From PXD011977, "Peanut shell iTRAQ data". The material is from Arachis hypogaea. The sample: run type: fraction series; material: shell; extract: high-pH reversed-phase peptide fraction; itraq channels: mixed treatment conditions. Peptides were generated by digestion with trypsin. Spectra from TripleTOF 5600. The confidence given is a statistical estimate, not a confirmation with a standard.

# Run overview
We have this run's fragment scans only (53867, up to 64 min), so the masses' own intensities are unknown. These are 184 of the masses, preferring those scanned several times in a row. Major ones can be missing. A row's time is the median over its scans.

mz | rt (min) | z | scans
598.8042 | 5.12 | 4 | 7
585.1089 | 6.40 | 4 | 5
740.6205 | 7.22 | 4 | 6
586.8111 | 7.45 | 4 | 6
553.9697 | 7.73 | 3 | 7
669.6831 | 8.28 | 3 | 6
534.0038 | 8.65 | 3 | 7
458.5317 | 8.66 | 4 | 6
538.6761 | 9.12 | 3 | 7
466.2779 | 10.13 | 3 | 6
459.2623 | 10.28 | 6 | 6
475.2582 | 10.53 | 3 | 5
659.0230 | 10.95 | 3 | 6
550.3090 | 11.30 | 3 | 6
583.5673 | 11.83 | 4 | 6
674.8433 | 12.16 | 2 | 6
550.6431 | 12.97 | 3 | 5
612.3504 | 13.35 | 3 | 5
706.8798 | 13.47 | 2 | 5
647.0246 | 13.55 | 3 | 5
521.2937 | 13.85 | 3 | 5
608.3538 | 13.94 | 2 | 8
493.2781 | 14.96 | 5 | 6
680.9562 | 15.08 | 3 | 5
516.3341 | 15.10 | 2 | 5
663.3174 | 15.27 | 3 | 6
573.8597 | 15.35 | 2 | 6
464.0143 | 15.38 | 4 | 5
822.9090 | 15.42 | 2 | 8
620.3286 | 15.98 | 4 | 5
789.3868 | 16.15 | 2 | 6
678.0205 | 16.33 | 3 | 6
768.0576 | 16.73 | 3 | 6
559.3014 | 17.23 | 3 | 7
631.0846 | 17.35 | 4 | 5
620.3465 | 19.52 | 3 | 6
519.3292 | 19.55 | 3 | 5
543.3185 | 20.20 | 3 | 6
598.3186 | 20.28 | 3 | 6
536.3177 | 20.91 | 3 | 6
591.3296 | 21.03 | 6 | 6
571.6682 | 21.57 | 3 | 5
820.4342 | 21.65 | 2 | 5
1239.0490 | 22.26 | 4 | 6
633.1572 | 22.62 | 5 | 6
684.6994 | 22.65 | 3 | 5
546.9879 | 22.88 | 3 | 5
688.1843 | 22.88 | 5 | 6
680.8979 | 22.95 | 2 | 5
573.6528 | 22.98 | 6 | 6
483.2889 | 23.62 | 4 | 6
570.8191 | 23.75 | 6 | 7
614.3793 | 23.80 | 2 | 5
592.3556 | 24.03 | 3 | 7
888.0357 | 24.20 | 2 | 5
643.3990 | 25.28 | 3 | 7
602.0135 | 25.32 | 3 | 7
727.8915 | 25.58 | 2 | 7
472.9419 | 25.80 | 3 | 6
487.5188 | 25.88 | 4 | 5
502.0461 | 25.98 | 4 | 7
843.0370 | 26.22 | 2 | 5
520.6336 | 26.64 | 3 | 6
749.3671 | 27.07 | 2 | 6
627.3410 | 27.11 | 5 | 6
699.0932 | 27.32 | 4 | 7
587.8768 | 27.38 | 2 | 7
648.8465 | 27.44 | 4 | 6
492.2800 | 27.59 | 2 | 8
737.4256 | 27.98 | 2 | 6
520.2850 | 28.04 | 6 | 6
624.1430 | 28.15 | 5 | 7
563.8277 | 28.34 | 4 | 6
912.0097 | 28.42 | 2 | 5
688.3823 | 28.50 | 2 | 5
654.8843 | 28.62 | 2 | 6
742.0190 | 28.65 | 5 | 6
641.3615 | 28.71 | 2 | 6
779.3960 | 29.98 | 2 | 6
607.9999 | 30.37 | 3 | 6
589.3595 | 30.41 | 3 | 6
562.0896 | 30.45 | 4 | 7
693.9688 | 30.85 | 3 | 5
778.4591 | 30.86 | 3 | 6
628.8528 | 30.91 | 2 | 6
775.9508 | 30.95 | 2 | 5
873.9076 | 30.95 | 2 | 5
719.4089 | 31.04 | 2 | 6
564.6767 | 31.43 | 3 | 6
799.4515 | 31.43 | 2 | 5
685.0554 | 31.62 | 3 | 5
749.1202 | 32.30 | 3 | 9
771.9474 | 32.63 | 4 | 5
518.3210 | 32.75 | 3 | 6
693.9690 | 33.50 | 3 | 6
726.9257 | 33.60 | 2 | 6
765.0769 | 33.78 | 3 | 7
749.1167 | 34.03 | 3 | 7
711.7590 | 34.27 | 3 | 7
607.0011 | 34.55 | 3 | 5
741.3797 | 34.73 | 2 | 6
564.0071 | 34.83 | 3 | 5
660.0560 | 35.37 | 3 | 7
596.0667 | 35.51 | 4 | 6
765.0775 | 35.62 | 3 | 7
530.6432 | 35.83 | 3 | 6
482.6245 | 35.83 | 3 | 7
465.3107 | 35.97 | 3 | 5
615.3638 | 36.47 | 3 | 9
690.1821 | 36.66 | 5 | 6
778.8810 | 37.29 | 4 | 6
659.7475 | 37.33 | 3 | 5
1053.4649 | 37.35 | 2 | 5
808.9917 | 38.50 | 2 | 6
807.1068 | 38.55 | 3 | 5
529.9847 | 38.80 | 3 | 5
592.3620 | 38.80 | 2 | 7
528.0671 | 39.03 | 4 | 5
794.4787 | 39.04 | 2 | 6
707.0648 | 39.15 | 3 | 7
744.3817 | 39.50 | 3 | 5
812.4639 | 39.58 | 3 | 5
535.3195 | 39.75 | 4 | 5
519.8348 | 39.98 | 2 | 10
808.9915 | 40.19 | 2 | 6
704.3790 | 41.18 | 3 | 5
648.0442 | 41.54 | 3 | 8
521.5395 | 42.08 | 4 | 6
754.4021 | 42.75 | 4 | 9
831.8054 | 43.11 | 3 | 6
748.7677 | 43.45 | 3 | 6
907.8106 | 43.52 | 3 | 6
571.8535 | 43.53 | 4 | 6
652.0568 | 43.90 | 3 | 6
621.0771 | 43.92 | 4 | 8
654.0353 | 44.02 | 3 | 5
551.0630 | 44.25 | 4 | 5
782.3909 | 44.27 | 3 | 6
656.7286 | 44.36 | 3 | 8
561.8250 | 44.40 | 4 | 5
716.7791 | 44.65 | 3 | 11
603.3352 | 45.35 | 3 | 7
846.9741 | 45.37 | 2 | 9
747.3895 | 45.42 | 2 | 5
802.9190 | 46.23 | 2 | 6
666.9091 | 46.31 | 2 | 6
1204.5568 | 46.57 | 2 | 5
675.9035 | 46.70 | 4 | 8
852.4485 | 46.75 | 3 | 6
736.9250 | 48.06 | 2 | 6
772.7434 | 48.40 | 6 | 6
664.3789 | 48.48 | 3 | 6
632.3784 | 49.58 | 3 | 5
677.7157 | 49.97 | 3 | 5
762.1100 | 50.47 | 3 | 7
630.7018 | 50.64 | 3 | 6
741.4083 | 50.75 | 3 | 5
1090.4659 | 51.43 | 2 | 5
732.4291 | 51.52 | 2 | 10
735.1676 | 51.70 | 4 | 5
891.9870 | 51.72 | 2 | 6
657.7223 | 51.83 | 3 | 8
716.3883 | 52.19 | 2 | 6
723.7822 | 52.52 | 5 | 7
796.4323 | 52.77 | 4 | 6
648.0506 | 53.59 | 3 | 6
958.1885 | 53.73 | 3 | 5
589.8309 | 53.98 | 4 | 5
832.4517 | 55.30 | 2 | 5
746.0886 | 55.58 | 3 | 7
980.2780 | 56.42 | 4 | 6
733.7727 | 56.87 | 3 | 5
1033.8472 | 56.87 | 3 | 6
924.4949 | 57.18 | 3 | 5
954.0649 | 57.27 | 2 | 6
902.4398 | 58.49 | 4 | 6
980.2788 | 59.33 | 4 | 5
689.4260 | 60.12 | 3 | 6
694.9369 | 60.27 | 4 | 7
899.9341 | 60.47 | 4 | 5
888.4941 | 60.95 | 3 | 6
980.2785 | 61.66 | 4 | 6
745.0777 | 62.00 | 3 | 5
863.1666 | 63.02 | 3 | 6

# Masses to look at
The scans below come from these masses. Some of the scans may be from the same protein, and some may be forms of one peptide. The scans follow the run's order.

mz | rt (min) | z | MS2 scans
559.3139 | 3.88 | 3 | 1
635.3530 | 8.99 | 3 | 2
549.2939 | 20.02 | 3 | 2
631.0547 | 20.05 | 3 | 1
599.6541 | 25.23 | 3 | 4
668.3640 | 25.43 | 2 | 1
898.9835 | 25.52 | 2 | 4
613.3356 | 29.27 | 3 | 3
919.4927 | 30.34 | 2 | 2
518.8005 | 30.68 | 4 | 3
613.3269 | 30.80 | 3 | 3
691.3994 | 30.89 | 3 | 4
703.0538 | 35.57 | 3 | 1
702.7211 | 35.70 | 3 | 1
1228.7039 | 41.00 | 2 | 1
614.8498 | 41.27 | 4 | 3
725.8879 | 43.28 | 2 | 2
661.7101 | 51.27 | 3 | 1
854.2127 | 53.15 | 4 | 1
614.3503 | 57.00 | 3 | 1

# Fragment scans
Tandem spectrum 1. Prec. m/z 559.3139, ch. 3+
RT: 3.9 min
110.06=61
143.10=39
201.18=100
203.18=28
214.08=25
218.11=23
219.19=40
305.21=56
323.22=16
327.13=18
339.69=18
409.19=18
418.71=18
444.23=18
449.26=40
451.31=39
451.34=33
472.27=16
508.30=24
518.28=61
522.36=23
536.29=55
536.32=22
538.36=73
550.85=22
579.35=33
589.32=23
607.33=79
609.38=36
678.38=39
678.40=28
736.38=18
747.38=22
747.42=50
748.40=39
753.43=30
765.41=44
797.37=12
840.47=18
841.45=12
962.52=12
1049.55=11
Ion assignments: b4 at 607.33; y2 at 538.36; b3-H2O at 518.28; b6 at 765.41; b2 at 449.26; y1 at 451.31; b5 at 678.38; y3 at 609.38; y4-H2O at 678.40; a3 at 508.30; b4-H2O at 589.32; y6 at 840.47
Top hit: [+304.2054]-GSSAASASGSASK[+304.2054]
Match confidence: near certain

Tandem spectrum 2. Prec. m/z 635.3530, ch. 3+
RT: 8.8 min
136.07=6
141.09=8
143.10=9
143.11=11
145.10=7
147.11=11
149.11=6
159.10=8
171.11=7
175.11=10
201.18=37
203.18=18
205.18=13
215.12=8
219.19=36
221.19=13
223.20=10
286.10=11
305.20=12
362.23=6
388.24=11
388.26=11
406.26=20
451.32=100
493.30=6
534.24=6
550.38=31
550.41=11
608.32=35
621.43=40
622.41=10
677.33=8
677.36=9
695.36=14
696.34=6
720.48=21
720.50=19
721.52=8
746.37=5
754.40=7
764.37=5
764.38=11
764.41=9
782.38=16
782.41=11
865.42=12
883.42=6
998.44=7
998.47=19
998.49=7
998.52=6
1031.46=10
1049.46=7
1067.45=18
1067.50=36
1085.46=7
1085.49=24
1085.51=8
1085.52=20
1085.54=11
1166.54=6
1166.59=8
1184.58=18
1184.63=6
Ion assignments: y1 at 451.32; y3 at 621.43; b8-H2O at 1067.50; b3 at 608.32; y2 at 550.38; b8 at 1085.49; b1 at 406.26; b7 at 998.47; y4 at 720.50; b9 at 1184.58; b5 at 782.38; b4 at 695.36; b6-H2O at 865.42; b4-H2O at 677.33; b9-H2O at 1166.54; b2 at 493.30; b6 at 883.42; b5-H2O at 764.37
Top hit: [+304.2054]-TSDSSTDSVVAVK[+304.2054]
Match confidence: near certain

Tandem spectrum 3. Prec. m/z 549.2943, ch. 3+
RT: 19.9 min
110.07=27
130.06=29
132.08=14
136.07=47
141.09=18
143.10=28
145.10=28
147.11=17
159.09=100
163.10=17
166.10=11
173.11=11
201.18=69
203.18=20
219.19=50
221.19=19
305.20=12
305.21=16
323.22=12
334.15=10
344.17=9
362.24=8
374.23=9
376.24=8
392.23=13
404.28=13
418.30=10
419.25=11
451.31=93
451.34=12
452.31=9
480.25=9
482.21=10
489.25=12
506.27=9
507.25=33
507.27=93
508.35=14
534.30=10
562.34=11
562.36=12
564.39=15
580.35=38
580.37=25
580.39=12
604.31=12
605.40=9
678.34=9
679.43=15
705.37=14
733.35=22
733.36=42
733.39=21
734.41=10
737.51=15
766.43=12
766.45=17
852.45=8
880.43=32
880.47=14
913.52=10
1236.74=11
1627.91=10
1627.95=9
Ion assignments: y1 at 451.31; b2 at 507.27; b4 at 733.36; b5 at 880.43; y2 at 580.37; y3 at 766.45; a4 at 705.37; b3 at 604.31; b2-H2O at 489.25; y4 at 913.52
Top hit: [+304.2054]-SDPEFWEK[+304.2054]
Match confidence: very likely

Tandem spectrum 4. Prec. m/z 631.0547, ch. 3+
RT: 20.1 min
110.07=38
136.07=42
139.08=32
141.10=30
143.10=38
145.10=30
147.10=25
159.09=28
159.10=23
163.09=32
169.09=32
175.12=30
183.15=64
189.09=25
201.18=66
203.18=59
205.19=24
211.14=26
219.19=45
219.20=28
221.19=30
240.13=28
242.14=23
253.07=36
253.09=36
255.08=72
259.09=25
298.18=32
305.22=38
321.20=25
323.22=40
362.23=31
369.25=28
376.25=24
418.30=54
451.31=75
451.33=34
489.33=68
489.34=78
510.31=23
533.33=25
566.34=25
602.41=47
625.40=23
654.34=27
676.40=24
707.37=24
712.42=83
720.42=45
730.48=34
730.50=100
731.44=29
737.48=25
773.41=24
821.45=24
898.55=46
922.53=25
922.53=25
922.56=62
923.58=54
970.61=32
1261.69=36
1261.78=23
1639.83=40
Ion assignments: y4 at 712.42; y1 at 451.31; b2 at 489.33; y6 at 922.56; b1 at 418.30; b3 at 602.41; b6 at 898.55; b4 at 730.48
Top hit: [+304.2054]-LALQPAAPLSSSK[+304.2054]
Match confidence: near certain

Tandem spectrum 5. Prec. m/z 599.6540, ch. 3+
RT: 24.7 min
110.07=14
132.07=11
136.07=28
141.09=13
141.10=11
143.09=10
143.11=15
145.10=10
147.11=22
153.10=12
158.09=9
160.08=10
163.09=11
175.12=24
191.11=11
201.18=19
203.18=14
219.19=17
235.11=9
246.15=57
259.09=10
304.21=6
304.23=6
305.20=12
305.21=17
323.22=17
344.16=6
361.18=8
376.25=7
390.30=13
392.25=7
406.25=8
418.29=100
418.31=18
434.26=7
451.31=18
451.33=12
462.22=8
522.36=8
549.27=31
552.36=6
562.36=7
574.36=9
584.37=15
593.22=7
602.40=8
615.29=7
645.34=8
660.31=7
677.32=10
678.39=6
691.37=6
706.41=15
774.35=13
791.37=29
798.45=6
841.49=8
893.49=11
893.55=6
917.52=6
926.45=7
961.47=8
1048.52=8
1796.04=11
Ion assignments: b1 at 418.29; y2 at 246.15; y5 at 549.27; y7 at 791.37; y1 at 175.12; intact tag at 305.21; b3-H2O at 584.37; y7-NH3 at 774.35; a1 at 390.30; b6 at 893.49; y6 at 677.32; y1-NH3 at 158.09; y3 at 361.18; y9 at 961.47; y3-NH3 at 344.16
Top hit: [+304.2054]-IPSFSGLNQSTDAR
Match confidence: near certain

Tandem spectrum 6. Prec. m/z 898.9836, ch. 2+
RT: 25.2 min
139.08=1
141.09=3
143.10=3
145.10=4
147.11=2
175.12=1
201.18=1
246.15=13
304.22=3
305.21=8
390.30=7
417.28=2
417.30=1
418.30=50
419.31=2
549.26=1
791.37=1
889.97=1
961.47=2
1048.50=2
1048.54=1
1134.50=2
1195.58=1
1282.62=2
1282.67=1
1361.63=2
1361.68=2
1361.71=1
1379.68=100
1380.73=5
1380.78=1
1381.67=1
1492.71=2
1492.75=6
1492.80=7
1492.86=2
The same neutral mass as scan 5, in a different charge state. Recurring here: scan 5's b1, y1, y2, y5, y7 and y9.
Ion assignments: y13 at 1379.68; b1 at 418.30; y2 at 246.15; a1 at 390.30; y13-H2O at 1361.63; y10 at 1048.50; y9 at 961.47; y12 at 1282.62; y5 at 549.26; y7 at 791.37; y1 at 175.12; precursor-H2O++ at 889.97; y11 at 1195.58
Top hit: [+304.2054]-IPSFSGLNQSTDAR
Match confidence: near certain

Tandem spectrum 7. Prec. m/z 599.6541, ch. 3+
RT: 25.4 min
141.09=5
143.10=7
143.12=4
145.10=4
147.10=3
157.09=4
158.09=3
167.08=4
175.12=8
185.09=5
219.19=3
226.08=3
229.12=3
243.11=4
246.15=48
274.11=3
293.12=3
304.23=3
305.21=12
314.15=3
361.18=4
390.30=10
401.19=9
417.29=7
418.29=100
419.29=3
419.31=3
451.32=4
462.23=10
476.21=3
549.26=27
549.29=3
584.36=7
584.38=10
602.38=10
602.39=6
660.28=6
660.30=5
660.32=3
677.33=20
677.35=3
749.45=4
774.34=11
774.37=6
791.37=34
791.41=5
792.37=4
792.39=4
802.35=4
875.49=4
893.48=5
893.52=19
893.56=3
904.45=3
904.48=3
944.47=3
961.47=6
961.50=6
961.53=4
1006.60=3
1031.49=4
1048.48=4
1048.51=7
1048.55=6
Same precursor as scan 5. The peaks in common include scan 5's b1, y1, y2, y3, y5, y6, y7 and y9.
Ion assignments: b1 at 418.29; y2 at 246.15; y7 at 791.37; y5 at 549.26; y6 at 677.33; b6 at 893.52; y7-NH3 at 774.34; a1 at 390.30; b3 at 602.38; b3-H2O at 584.38; y4 at 462.23; y1 at 175.12; y10 at 1048.51; y9 at 961.47; y6-NH3 at 660.30; y10-NH3 at 1031.49; internal NQ at 243.11; b6-H2O at 875.49; b4 at 749.45; y3 at 361.18; y8 at 904.45; b7 at 1006.60; internal PSFSG at 476.21
Top hit: [+304.2054]-IPSFSGLNQSTDAR
Match confidence: near certain

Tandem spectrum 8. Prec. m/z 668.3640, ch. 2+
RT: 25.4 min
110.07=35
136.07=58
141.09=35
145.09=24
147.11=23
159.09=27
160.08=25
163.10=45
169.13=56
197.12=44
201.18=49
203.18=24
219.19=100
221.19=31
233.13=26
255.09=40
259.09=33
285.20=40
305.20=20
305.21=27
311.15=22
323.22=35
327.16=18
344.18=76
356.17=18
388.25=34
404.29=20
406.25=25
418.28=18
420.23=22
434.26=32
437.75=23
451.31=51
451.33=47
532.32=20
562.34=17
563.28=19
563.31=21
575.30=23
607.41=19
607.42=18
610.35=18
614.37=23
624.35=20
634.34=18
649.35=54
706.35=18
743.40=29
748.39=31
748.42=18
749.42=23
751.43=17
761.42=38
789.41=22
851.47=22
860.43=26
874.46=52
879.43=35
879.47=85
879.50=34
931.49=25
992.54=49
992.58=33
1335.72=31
Ion assignments: b5 at 879.47; y3 at 344.18; b3 at 649.35; b6 at 992.54; precursor at 1335.72; intact tag at 305.21; b1 at 406.25; a5 at 851.47; b4 at 748.42
Top hit: [+304.2054]-TNEVMIPVE
Match confidence: very likely

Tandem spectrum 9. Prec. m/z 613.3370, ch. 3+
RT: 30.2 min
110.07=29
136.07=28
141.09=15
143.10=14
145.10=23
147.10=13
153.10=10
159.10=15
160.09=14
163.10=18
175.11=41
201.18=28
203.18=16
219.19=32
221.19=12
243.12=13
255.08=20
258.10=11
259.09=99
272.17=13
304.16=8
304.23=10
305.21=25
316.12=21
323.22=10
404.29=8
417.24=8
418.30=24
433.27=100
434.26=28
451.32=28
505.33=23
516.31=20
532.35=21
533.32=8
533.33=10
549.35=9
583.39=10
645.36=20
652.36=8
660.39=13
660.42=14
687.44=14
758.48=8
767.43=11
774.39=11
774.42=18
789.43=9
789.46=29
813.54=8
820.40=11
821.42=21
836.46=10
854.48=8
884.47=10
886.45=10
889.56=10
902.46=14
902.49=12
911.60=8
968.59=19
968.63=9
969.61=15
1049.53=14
Ion assignments: b1 at 433.27; b2 at 532.35; y5 at 645.36; y4 at 516.31; y7 at 902.46; y8 at 1049.53; b3 at 660.39; y6 at 774.39; b4 at 789.43; y2 at 304.16; y3 at 417.24
Top hit: [+304.2054]-QVQEFQEEVLER
Match confidence: near certain

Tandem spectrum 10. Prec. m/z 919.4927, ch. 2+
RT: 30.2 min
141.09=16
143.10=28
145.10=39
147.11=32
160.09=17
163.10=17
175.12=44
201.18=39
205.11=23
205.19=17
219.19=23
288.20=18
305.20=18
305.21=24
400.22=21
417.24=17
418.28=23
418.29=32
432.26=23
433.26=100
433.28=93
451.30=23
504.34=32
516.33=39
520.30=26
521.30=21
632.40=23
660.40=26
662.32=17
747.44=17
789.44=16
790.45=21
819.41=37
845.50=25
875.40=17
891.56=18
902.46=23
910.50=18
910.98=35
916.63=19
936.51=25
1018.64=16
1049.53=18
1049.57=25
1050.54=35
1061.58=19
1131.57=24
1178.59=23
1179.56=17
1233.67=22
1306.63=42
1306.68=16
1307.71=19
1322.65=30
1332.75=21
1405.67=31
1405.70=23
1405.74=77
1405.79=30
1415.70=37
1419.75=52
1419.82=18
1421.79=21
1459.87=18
Same neutral mass as scan 9, at another charge and at about the same time. Shared peaks include scan 9's b3, b4, y3, y7 and y8.
Ion assignments: y1 at 175.12; y10 at 1306.63; precursor-NH3++ at 910.98; a2 at 504.34; b8 at 1322.65; b3 at 660.40; b5 at 936.51; intact tag at 305.21; y9 at 1178.59; y11 at 1405.70; a3 at 632.40; y7 at 902.46; y3-NH3 at 400.22; y8 at 1049.53; y3 at 417.24; b4 at 789.44
Top hit: [+304.2054]-QVQEFQEEVLER
Match confidence: near certain

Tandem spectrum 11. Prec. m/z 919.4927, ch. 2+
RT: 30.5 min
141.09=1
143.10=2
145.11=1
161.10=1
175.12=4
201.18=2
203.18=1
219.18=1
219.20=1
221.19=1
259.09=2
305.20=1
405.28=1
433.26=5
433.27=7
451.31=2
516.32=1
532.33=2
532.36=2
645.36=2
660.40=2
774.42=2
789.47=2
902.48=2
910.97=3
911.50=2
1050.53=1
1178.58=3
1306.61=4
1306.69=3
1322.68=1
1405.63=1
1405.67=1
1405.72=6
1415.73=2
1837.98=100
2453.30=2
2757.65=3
Same precursor as scan 10 and at about the same time. Recurring here: that scan's b3, b8, y1, y7, y9, y10 and y11.
Ion assignments: precursor at 1837.98; b1 at 433.27; y11 at 1405.72; y1 at 175.12; y10 at 1306.61; precursor-NH3++ at 910.97; y9 at 1178.58; b2 at 532.33; y6 at 774.42; y5 at 645.36; b3 at 660.40; y7 at 902.48; a1 at 405.28; y4 at 516.32; b8 at 1322.68
Top hit: [+304.2054]-QVQEFQEEVLER
Match confidence: near certain

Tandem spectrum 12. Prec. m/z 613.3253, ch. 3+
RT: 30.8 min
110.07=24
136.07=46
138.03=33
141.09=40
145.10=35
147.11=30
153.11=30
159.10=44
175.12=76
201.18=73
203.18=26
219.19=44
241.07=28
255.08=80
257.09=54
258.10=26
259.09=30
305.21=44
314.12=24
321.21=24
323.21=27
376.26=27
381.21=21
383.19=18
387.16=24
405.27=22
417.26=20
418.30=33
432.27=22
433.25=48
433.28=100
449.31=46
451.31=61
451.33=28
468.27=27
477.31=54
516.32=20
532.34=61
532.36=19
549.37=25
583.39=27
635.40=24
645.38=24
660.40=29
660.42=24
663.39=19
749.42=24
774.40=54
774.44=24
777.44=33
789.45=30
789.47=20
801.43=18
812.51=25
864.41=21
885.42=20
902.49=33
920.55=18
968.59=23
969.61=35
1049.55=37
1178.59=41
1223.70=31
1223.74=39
The same neutral mass as scan 10, at another charge. The peaks in common include scan 10's b3, b4 and y1.
Ion assignments: y1 at 175.12; b2 at 532.34; y6 at 774.40; b4 at 789.45; b3 at 660.40; a1 at 405.27; y7-NH3 at 885.42; y4 at 516.32
Top hit: [+304.2054]-QVQEFQEEVLER
Match confidence: very likely

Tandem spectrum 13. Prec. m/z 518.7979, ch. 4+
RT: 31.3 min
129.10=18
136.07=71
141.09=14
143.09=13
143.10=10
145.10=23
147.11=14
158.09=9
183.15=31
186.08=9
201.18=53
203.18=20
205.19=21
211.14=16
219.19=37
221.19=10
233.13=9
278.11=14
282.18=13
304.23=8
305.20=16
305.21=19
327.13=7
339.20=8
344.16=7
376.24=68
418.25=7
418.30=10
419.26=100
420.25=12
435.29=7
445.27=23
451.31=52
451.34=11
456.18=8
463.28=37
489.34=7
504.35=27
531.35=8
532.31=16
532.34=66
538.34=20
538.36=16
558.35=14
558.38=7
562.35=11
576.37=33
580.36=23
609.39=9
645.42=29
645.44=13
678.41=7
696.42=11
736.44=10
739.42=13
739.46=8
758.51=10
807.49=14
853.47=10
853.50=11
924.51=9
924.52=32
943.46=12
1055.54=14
Ion assignments: imm. Y at 136.07; b1 at 376.24; y1 at 451.31; b2 at 463.28; b3 at 576.37; b2-H2O at 445.27; y2 at 580.36; intact tag at 305.21; b3-H2O at 558.35; b7 at 1055.54; y5 at 807.49; b4 at 739.42; internal PLA at 282.18; y2-H2O at 562.35; b5 at 853.47; y4 at 736.44; b6 at 924.51; internal PLAG at 339.20; a2 at 435.29
Top hit: [+304.2054]-ASIYNAMPLAGVEK[+304.2054]
Match confidence: near certain

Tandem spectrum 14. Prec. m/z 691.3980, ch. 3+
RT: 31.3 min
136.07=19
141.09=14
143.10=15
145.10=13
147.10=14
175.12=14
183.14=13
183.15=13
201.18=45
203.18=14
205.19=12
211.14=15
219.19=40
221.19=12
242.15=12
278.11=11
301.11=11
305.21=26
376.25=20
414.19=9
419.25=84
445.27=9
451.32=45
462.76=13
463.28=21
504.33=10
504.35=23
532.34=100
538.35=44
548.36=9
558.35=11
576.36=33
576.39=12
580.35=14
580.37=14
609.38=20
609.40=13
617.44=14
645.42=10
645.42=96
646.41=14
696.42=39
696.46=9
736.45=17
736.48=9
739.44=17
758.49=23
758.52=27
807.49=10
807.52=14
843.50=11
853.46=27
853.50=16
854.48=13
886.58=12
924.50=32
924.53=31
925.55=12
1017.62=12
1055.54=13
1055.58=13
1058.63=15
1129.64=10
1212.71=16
Same neutral mass as scan 13, at another charge and at about the same time. Recurring here: scan 13's b3, b5, b6, b7, y1, y2, y4 and y5.
Ion assignments: y1 at 451.32; b3 at 576.36; b6 at 924.50; b5 at 853.46; b2 at 463.28; b1 at 376.25; b4 at 739.44; y4 at 736.45; y2 at 580.35; b7 at 1055.54; internal LAG at 242.15; y7 at 1017.62; b3-H2O at 558.35; y5 at 807.49; b2-H2O at 445.27; a3 at 548.36
Top hit: [+304.2054]-ASIYNAMPLAGVEK[+304.2054]
Match confidence: near certain

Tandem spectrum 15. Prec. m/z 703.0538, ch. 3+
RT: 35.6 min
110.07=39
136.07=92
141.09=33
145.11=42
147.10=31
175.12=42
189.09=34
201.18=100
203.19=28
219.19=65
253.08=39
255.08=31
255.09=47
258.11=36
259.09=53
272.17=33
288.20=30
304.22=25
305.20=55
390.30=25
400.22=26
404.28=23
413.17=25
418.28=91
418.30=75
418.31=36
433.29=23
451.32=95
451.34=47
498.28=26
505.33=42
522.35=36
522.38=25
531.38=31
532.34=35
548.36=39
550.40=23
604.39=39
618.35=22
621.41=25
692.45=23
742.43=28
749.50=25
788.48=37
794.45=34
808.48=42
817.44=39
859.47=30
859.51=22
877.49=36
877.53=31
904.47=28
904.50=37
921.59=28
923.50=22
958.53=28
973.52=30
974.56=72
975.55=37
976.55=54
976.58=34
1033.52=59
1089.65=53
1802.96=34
Ion assignments: b1 at 418.30; y9 at 1033.52; y7 at 817.44; b4 at 788.48; b2 at 531.38; y2 at 288.20; y8 at 904.47; y3-NH3 at 400.22; a1 at 390.30
Top hit: [+304.2054]-LIQEEGVESLSEAELR with an M+1 precursor
Match confidence: near certain

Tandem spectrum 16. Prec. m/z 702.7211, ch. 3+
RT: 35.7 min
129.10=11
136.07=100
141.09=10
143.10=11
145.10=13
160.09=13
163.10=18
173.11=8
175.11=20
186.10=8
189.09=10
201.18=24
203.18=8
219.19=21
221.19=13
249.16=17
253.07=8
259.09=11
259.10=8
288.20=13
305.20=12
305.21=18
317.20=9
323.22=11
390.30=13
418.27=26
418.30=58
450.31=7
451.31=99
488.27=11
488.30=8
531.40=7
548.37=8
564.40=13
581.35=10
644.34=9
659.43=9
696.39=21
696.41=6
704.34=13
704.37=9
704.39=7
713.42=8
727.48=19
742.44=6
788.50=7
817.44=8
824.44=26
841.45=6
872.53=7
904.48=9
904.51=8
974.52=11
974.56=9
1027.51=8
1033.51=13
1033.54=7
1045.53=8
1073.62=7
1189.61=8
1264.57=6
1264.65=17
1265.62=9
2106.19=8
Ion assignments: b1 at 418.30; intact tag at 305.21; y2 at 288.20; y9 at 1033.51; a1 at 390.30; b3 at 659.43; b6 at 974.56; y6 at 704.37; y8 at 904.48; y11 at 1189.61; y7 at 817.44; b4 at 788.50; b7 at 1073.62
Top hit: [+304.2054]-LIQEEGVESLSEAELR
Match confidence: near certain

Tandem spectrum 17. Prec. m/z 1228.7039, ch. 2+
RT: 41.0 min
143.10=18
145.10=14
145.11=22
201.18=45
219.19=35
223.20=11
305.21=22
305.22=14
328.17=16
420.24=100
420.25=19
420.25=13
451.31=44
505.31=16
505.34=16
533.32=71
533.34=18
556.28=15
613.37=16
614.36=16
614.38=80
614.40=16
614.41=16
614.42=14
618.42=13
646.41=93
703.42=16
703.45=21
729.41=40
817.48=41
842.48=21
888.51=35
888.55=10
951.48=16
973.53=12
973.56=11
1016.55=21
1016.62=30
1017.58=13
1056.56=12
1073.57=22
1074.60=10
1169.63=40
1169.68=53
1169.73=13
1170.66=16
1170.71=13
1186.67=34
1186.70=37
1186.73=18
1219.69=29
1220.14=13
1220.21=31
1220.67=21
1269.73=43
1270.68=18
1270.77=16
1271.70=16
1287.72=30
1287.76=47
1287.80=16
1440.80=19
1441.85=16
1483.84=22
Ion assignments: b1 at 420.24; b3 at 646.41; y2 at 614.38; b2 at 533.32; y1 at 451.31; b10-H2O at 1269.73; b5 at 817.48; b9-NH3 at 1169.63; y3 at 729.41; b6 at 888.51; b9 at 1186.67; b10 at 1287.72; precursor-H2O++ at 1219.69; intact tag at 305.21; b12 at 1483.84; b8 at 1073.57; y4 at 842.48; b7 at 1016.55; y10 at 1440.80; y8 at 1270.68; a2 at 505.34; b4 at 703.42; internal PVMLD at 556.28; a3 at 618.42; b8-NH3 at 1056.56; y5 at 973.53
Top hit: [+304.2054]-DLIGNAQGLTPVMLDYK[+304.2054]
Match confidence: near certain

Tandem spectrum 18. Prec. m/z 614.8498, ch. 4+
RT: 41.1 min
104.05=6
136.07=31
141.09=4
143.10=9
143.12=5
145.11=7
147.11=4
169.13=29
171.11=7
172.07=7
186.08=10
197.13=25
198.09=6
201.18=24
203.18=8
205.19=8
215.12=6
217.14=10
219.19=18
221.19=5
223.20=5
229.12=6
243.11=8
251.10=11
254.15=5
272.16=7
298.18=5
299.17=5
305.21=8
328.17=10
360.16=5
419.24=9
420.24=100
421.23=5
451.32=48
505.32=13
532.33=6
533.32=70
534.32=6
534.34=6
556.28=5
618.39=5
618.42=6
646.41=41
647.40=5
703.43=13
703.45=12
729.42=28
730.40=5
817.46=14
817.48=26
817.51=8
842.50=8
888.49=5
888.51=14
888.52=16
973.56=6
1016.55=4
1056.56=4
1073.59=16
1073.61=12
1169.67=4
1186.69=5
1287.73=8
Same neutral mass as scan 17, in a different charge state and at about the same time. Shared peaks include that scan's b4, b5, b6, b7, b8, b10, y1 and y3.
Ion assignments: b1 at 420.24; b2 at 533.32; y1 at 451.32; b3 at 646.41; y3 at 729.42; b5 at 817.48; b8 at 1073.59; b6 at 888.51; b4 at 703.43; a2 at 505.32; internal GNA at 243.11; y4 at 842.50; b10 at 1287.73; internal LD at 229.12; imm. M at 104.05; a3 at 618.42; internal TPV at 298.18; internal QGL at 299.17; b9 at 1186.69; internal PVMLD at 556.28; b8-NH3 at 1056.56; b7 at 1016.55; y7 at 1169.67
Top hit: [+304.2054]-DLIGNAQGLTPVMLDYK[+304.2054]
Match confidence: near certain

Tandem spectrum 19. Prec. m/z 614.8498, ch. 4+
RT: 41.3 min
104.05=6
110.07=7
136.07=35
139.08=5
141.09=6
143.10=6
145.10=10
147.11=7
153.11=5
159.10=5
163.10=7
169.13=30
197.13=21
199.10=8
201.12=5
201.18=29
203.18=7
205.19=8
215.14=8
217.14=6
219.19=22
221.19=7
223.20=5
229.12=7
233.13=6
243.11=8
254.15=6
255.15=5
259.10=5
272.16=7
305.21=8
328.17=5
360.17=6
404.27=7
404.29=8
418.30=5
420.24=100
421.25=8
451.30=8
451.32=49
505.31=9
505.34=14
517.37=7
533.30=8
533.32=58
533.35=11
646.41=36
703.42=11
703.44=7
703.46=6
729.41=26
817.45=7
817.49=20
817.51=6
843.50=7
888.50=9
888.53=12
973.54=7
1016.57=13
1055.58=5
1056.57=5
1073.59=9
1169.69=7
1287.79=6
The same precursor as scan 18 and at about the same time. The peaks in common include scan 18's b2, b3, b4, b6, b7, b8, y1 and y3.
Ion assignments: b1 at 420.24; b2 at 533.32; y1 at 451.32; b3 at 646.41; imm. Y at 136.07; internal PV-CO at 169.13; y3 at 729.41; internal PV at 197.13; b7 at 1016.57; b4 at 703.42; b8 at 1073.59; b6 at 888.50; intact tag at 305.21; internal GNA at 243.11; internal LT at 215.14; y5 at 973.54; internal GLT at 272.16; internal LD at 229.12; imm. M at 104.05; internal GLT-H2O at 254.15; internal LD-CO at 201.12; b8-H2O at 1055.58; b8-NH3 at 1056.57
Top hit: [+304.2054]-DLIGNAQGLTPVMLDYK[+304.2054]
Match confidence: near certain

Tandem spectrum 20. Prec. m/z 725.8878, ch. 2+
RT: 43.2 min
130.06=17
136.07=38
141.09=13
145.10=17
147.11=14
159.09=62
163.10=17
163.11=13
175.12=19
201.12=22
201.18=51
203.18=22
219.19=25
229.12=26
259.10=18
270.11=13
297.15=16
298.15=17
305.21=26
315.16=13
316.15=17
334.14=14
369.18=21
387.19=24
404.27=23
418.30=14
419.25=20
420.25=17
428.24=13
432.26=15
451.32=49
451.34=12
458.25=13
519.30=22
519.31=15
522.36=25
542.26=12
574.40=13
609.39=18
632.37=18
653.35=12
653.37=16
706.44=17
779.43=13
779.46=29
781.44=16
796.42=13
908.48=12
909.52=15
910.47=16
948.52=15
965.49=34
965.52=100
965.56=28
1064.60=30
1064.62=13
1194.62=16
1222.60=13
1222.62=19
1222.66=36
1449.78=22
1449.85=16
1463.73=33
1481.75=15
Ion assignments: y9 at 965.49; b2 at 229.12; b4 at 387.19; y5 at 519.30; a2 at 201.12; b4-H2O at 369.18; y12 at 1222.62; y1 at 175.12; y6 at 632.37; b3 at 316.15; y4 at 432.26; y7 at 779.43; y8 at 908.48
Top hit: VESAVGEFLSTVGR
Match confidence: near certain

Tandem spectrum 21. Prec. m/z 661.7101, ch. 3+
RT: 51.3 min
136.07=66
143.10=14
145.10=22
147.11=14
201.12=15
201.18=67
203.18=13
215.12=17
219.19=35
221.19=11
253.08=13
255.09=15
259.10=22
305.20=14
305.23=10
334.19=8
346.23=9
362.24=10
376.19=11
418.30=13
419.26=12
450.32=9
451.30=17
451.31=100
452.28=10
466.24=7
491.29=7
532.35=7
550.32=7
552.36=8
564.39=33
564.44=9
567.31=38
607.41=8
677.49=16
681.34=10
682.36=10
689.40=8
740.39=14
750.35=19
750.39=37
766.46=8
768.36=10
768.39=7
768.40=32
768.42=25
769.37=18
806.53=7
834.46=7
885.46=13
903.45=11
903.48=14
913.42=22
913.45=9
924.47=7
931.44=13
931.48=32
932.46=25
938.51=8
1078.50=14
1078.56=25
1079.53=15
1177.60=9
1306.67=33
Ion assignments: y1 at 451.31; imm. Y at 136.07; b2 at 567.31; b5-H2O at 913.42; y3 at 677.49; b6 at 1078.50; a4 at 740.39; b5 at 931.44; a5 at 903.45; internal FVE at 376.19; b3 at 681.34; b1 at 452.28; b7 at 1177.60; y4 at 806.53; b4 at 768.39
Top hit: [+304.2054]-FDNSYFVELLK[+304.2054]
Match confidence: near certain

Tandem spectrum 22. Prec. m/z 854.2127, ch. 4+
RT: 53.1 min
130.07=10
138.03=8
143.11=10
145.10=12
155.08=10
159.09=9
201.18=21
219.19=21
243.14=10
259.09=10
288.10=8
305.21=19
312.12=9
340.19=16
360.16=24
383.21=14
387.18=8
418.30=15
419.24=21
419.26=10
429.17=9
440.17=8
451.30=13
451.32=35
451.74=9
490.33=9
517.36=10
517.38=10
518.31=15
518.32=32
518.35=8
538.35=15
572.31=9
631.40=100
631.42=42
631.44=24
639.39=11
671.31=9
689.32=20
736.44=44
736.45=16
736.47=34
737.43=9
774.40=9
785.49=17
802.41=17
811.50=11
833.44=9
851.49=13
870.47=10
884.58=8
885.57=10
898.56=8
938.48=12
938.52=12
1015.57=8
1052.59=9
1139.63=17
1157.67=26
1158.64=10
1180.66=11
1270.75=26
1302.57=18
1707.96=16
Ion assignments: b3 at 631.40; y1 at 451.32; b2 at 518.32; b9 at 1157.67; b10 at 1270.75; internal PFDSLE at 689.32; b5 at 785.49; b9-H2O at 1139.63; y4 at 736.45; y2 at 538.35; y5 at 851.49; y6 at 938.52; y8 at 1180.66; y3 at 639.39; b1 at 419.26; y13++ at 870.47; a2 at 490.33; b6 at 884.58
Top hit: [+304.2054]-NVIPGVESGIMSSVPFDSLELSDPTSK[+304.2054]
Match confidence: near certain

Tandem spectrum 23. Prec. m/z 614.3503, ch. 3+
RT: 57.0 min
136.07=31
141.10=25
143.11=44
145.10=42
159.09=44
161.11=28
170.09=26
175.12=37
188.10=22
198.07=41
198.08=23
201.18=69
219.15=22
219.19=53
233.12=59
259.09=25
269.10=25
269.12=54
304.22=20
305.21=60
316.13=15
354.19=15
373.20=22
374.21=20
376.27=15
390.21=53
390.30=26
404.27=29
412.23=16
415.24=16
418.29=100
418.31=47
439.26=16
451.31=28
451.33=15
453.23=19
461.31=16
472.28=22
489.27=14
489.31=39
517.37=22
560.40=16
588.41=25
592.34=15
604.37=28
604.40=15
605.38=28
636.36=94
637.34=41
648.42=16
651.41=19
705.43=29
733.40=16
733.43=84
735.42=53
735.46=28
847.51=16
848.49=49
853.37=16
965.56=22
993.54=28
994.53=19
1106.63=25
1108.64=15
Ion assignments: b1 at 418.29; y5 at 636.36; intact tag at 305.21; y6 at 735.42; y3 at 390.21; y7 at 848.49; y1 at 175.12; a3 at 705.43; b2 at 604.37; b5 at 993.54; a1 at 390.30; b6 at 1106.63; y8-NH3 at 994.53; y4 at 489.27
Top hit: [+304.2054]-IWEPYLVFVSQR
Match confidence: near certain

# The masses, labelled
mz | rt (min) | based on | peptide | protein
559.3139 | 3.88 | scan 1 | [+304.2054]-GSSAASASGSASK[+304.2054] | Protein argonaute (A0A445AA76)
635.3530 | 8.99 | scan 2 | [+304.2054]-TSDSSTDSVVAVK[+304.2054] | Uncharacterized protein (A0A445ECE1)
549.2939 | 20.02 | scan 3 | [+304.2054]-SDPEFWEK[+304.2054] | Pre-mRNA-splicing factor SYF1 (A0A445BPQ0)
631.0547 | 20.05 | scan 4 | [+304.2054]-LALQPAAPLSSSK[+304.2054] | Protein argonaute (A0A445AA76)
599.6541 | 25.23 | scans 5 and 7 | [+304.2054]-IPSFSGLNQSTDAR | Phosphoserine aminotransferase (A0A444WUY4)
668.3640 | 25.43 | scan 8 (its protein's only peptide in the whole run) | [+304.2054]-TNEVMIPVE | Heme-binding-like protein (A0A445EBP2) (rests on one peptide)
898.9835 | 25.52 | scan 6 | [+304.2054]-IPSFSGLNQSTDAR | Phosphoserine aminotransferase (A0A444WUY4)
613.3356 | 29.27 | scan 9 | [+304.2054]-QVQEFQEEVLER | Uncharacterized protein (A0A445ECE1)
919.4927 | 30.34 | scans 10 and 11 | [+304.2054]-QVQEFQEEVLER | Uncharacterized protein (A0A445ECE1)
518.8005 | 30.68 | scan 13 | [+304.2054]-ASIYNAMPLAGVEK[+304.2054] | Phosphoserine aminotransferase (A0A444WUY4)
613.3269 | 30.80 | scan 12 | [+304.2054]-QVQEFQEEVLER | Uncharacterized protein (A0A445ECE1)
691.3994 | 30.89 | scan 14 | [+304.2054]-ASIYNAMPLAGVEK[+304.2054] | Phosphoserine aminotransferase (A0A444WUY4)
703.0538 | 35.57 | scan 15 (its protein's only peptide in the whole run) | [+304.2054]-LIQEEGVESLSEAELR with an M+1 precursor | Mitochondrial proton/calcium exchanger protein (A0A444ZQW9) (rests on one peptide)
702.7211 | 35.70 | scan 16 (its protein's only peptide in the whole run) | [+304.2054]-LIQEEGVESLSEAELR | Mitochondrial proton/calcium exchanger protein (A0A444ZQW9) (rests on one peptide)
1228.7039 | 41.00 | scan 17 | [+304.2054]-DLIGNAQGLTPVMLDYK[+304.2054] | Phosphoserine aminotransferase (A0A444WUY4)
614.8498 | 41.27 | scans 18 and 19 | [+304.2054]-DLIGNAQGLTPVMLDYK[+304.2054] | Phosphoserine aminotransferase (A0A444WUY4)
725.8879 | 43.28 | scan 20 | VESAVGEFLSTVGR | Uncharacterized protein (A0A445ECE1)
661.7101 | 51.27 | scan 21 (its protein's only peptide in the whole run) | [+304.2054]-FDNSYFVELLK[+304.2054] | L-ascorbate peroxidase (A0A445A8F3) (rests on one peptide)
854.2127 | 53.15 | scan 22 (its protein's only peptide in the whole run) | [+304.2054]-NVIPGVESGIMSSVPFDSLELSDPTSK[+304.2054] | ATP-dependent RNA helicase (A0A444X7D1) (rests on one peptide)
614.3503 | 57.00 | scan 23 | [+304.2054]-IWEPYLVFVSQR | Pre-mRNA-splicing factor SYF1 (A0A445BPQ0)

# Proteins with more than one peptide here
- Scans 1 and 4: 2 peptides of Protein argonaute (Ahy_B03g068595, A0A445AA76). These scans cover residues 94-106 and 209-221 of its 968 residues.
- Scans 2, 9, 10, 11, 12 and 20: 3 peptides of Uncharacterized protein (Ahy_A02g007510, A0A445ECE1). These scans cover residues 92-105, 113-124 and 157-169 of its 196 residues.
- Scans 3 and 23: 2 peptides of Pre-mRNA-splicing factor SYF1 (Ahy_A09g046414, A0A445BPQ0). These scans cover residues 272-283 and 861-868 of its 1581 residues.
- Scans 5, 6, 7, 13, 14, 17, 18 and 19: 3 peptides of Phosphoserine aminotransferase (Ahy_Scaffold1g107191, A0A444WUY4). These scans cover residues 192-205, 273-289 and 397-410 of its 423 residues.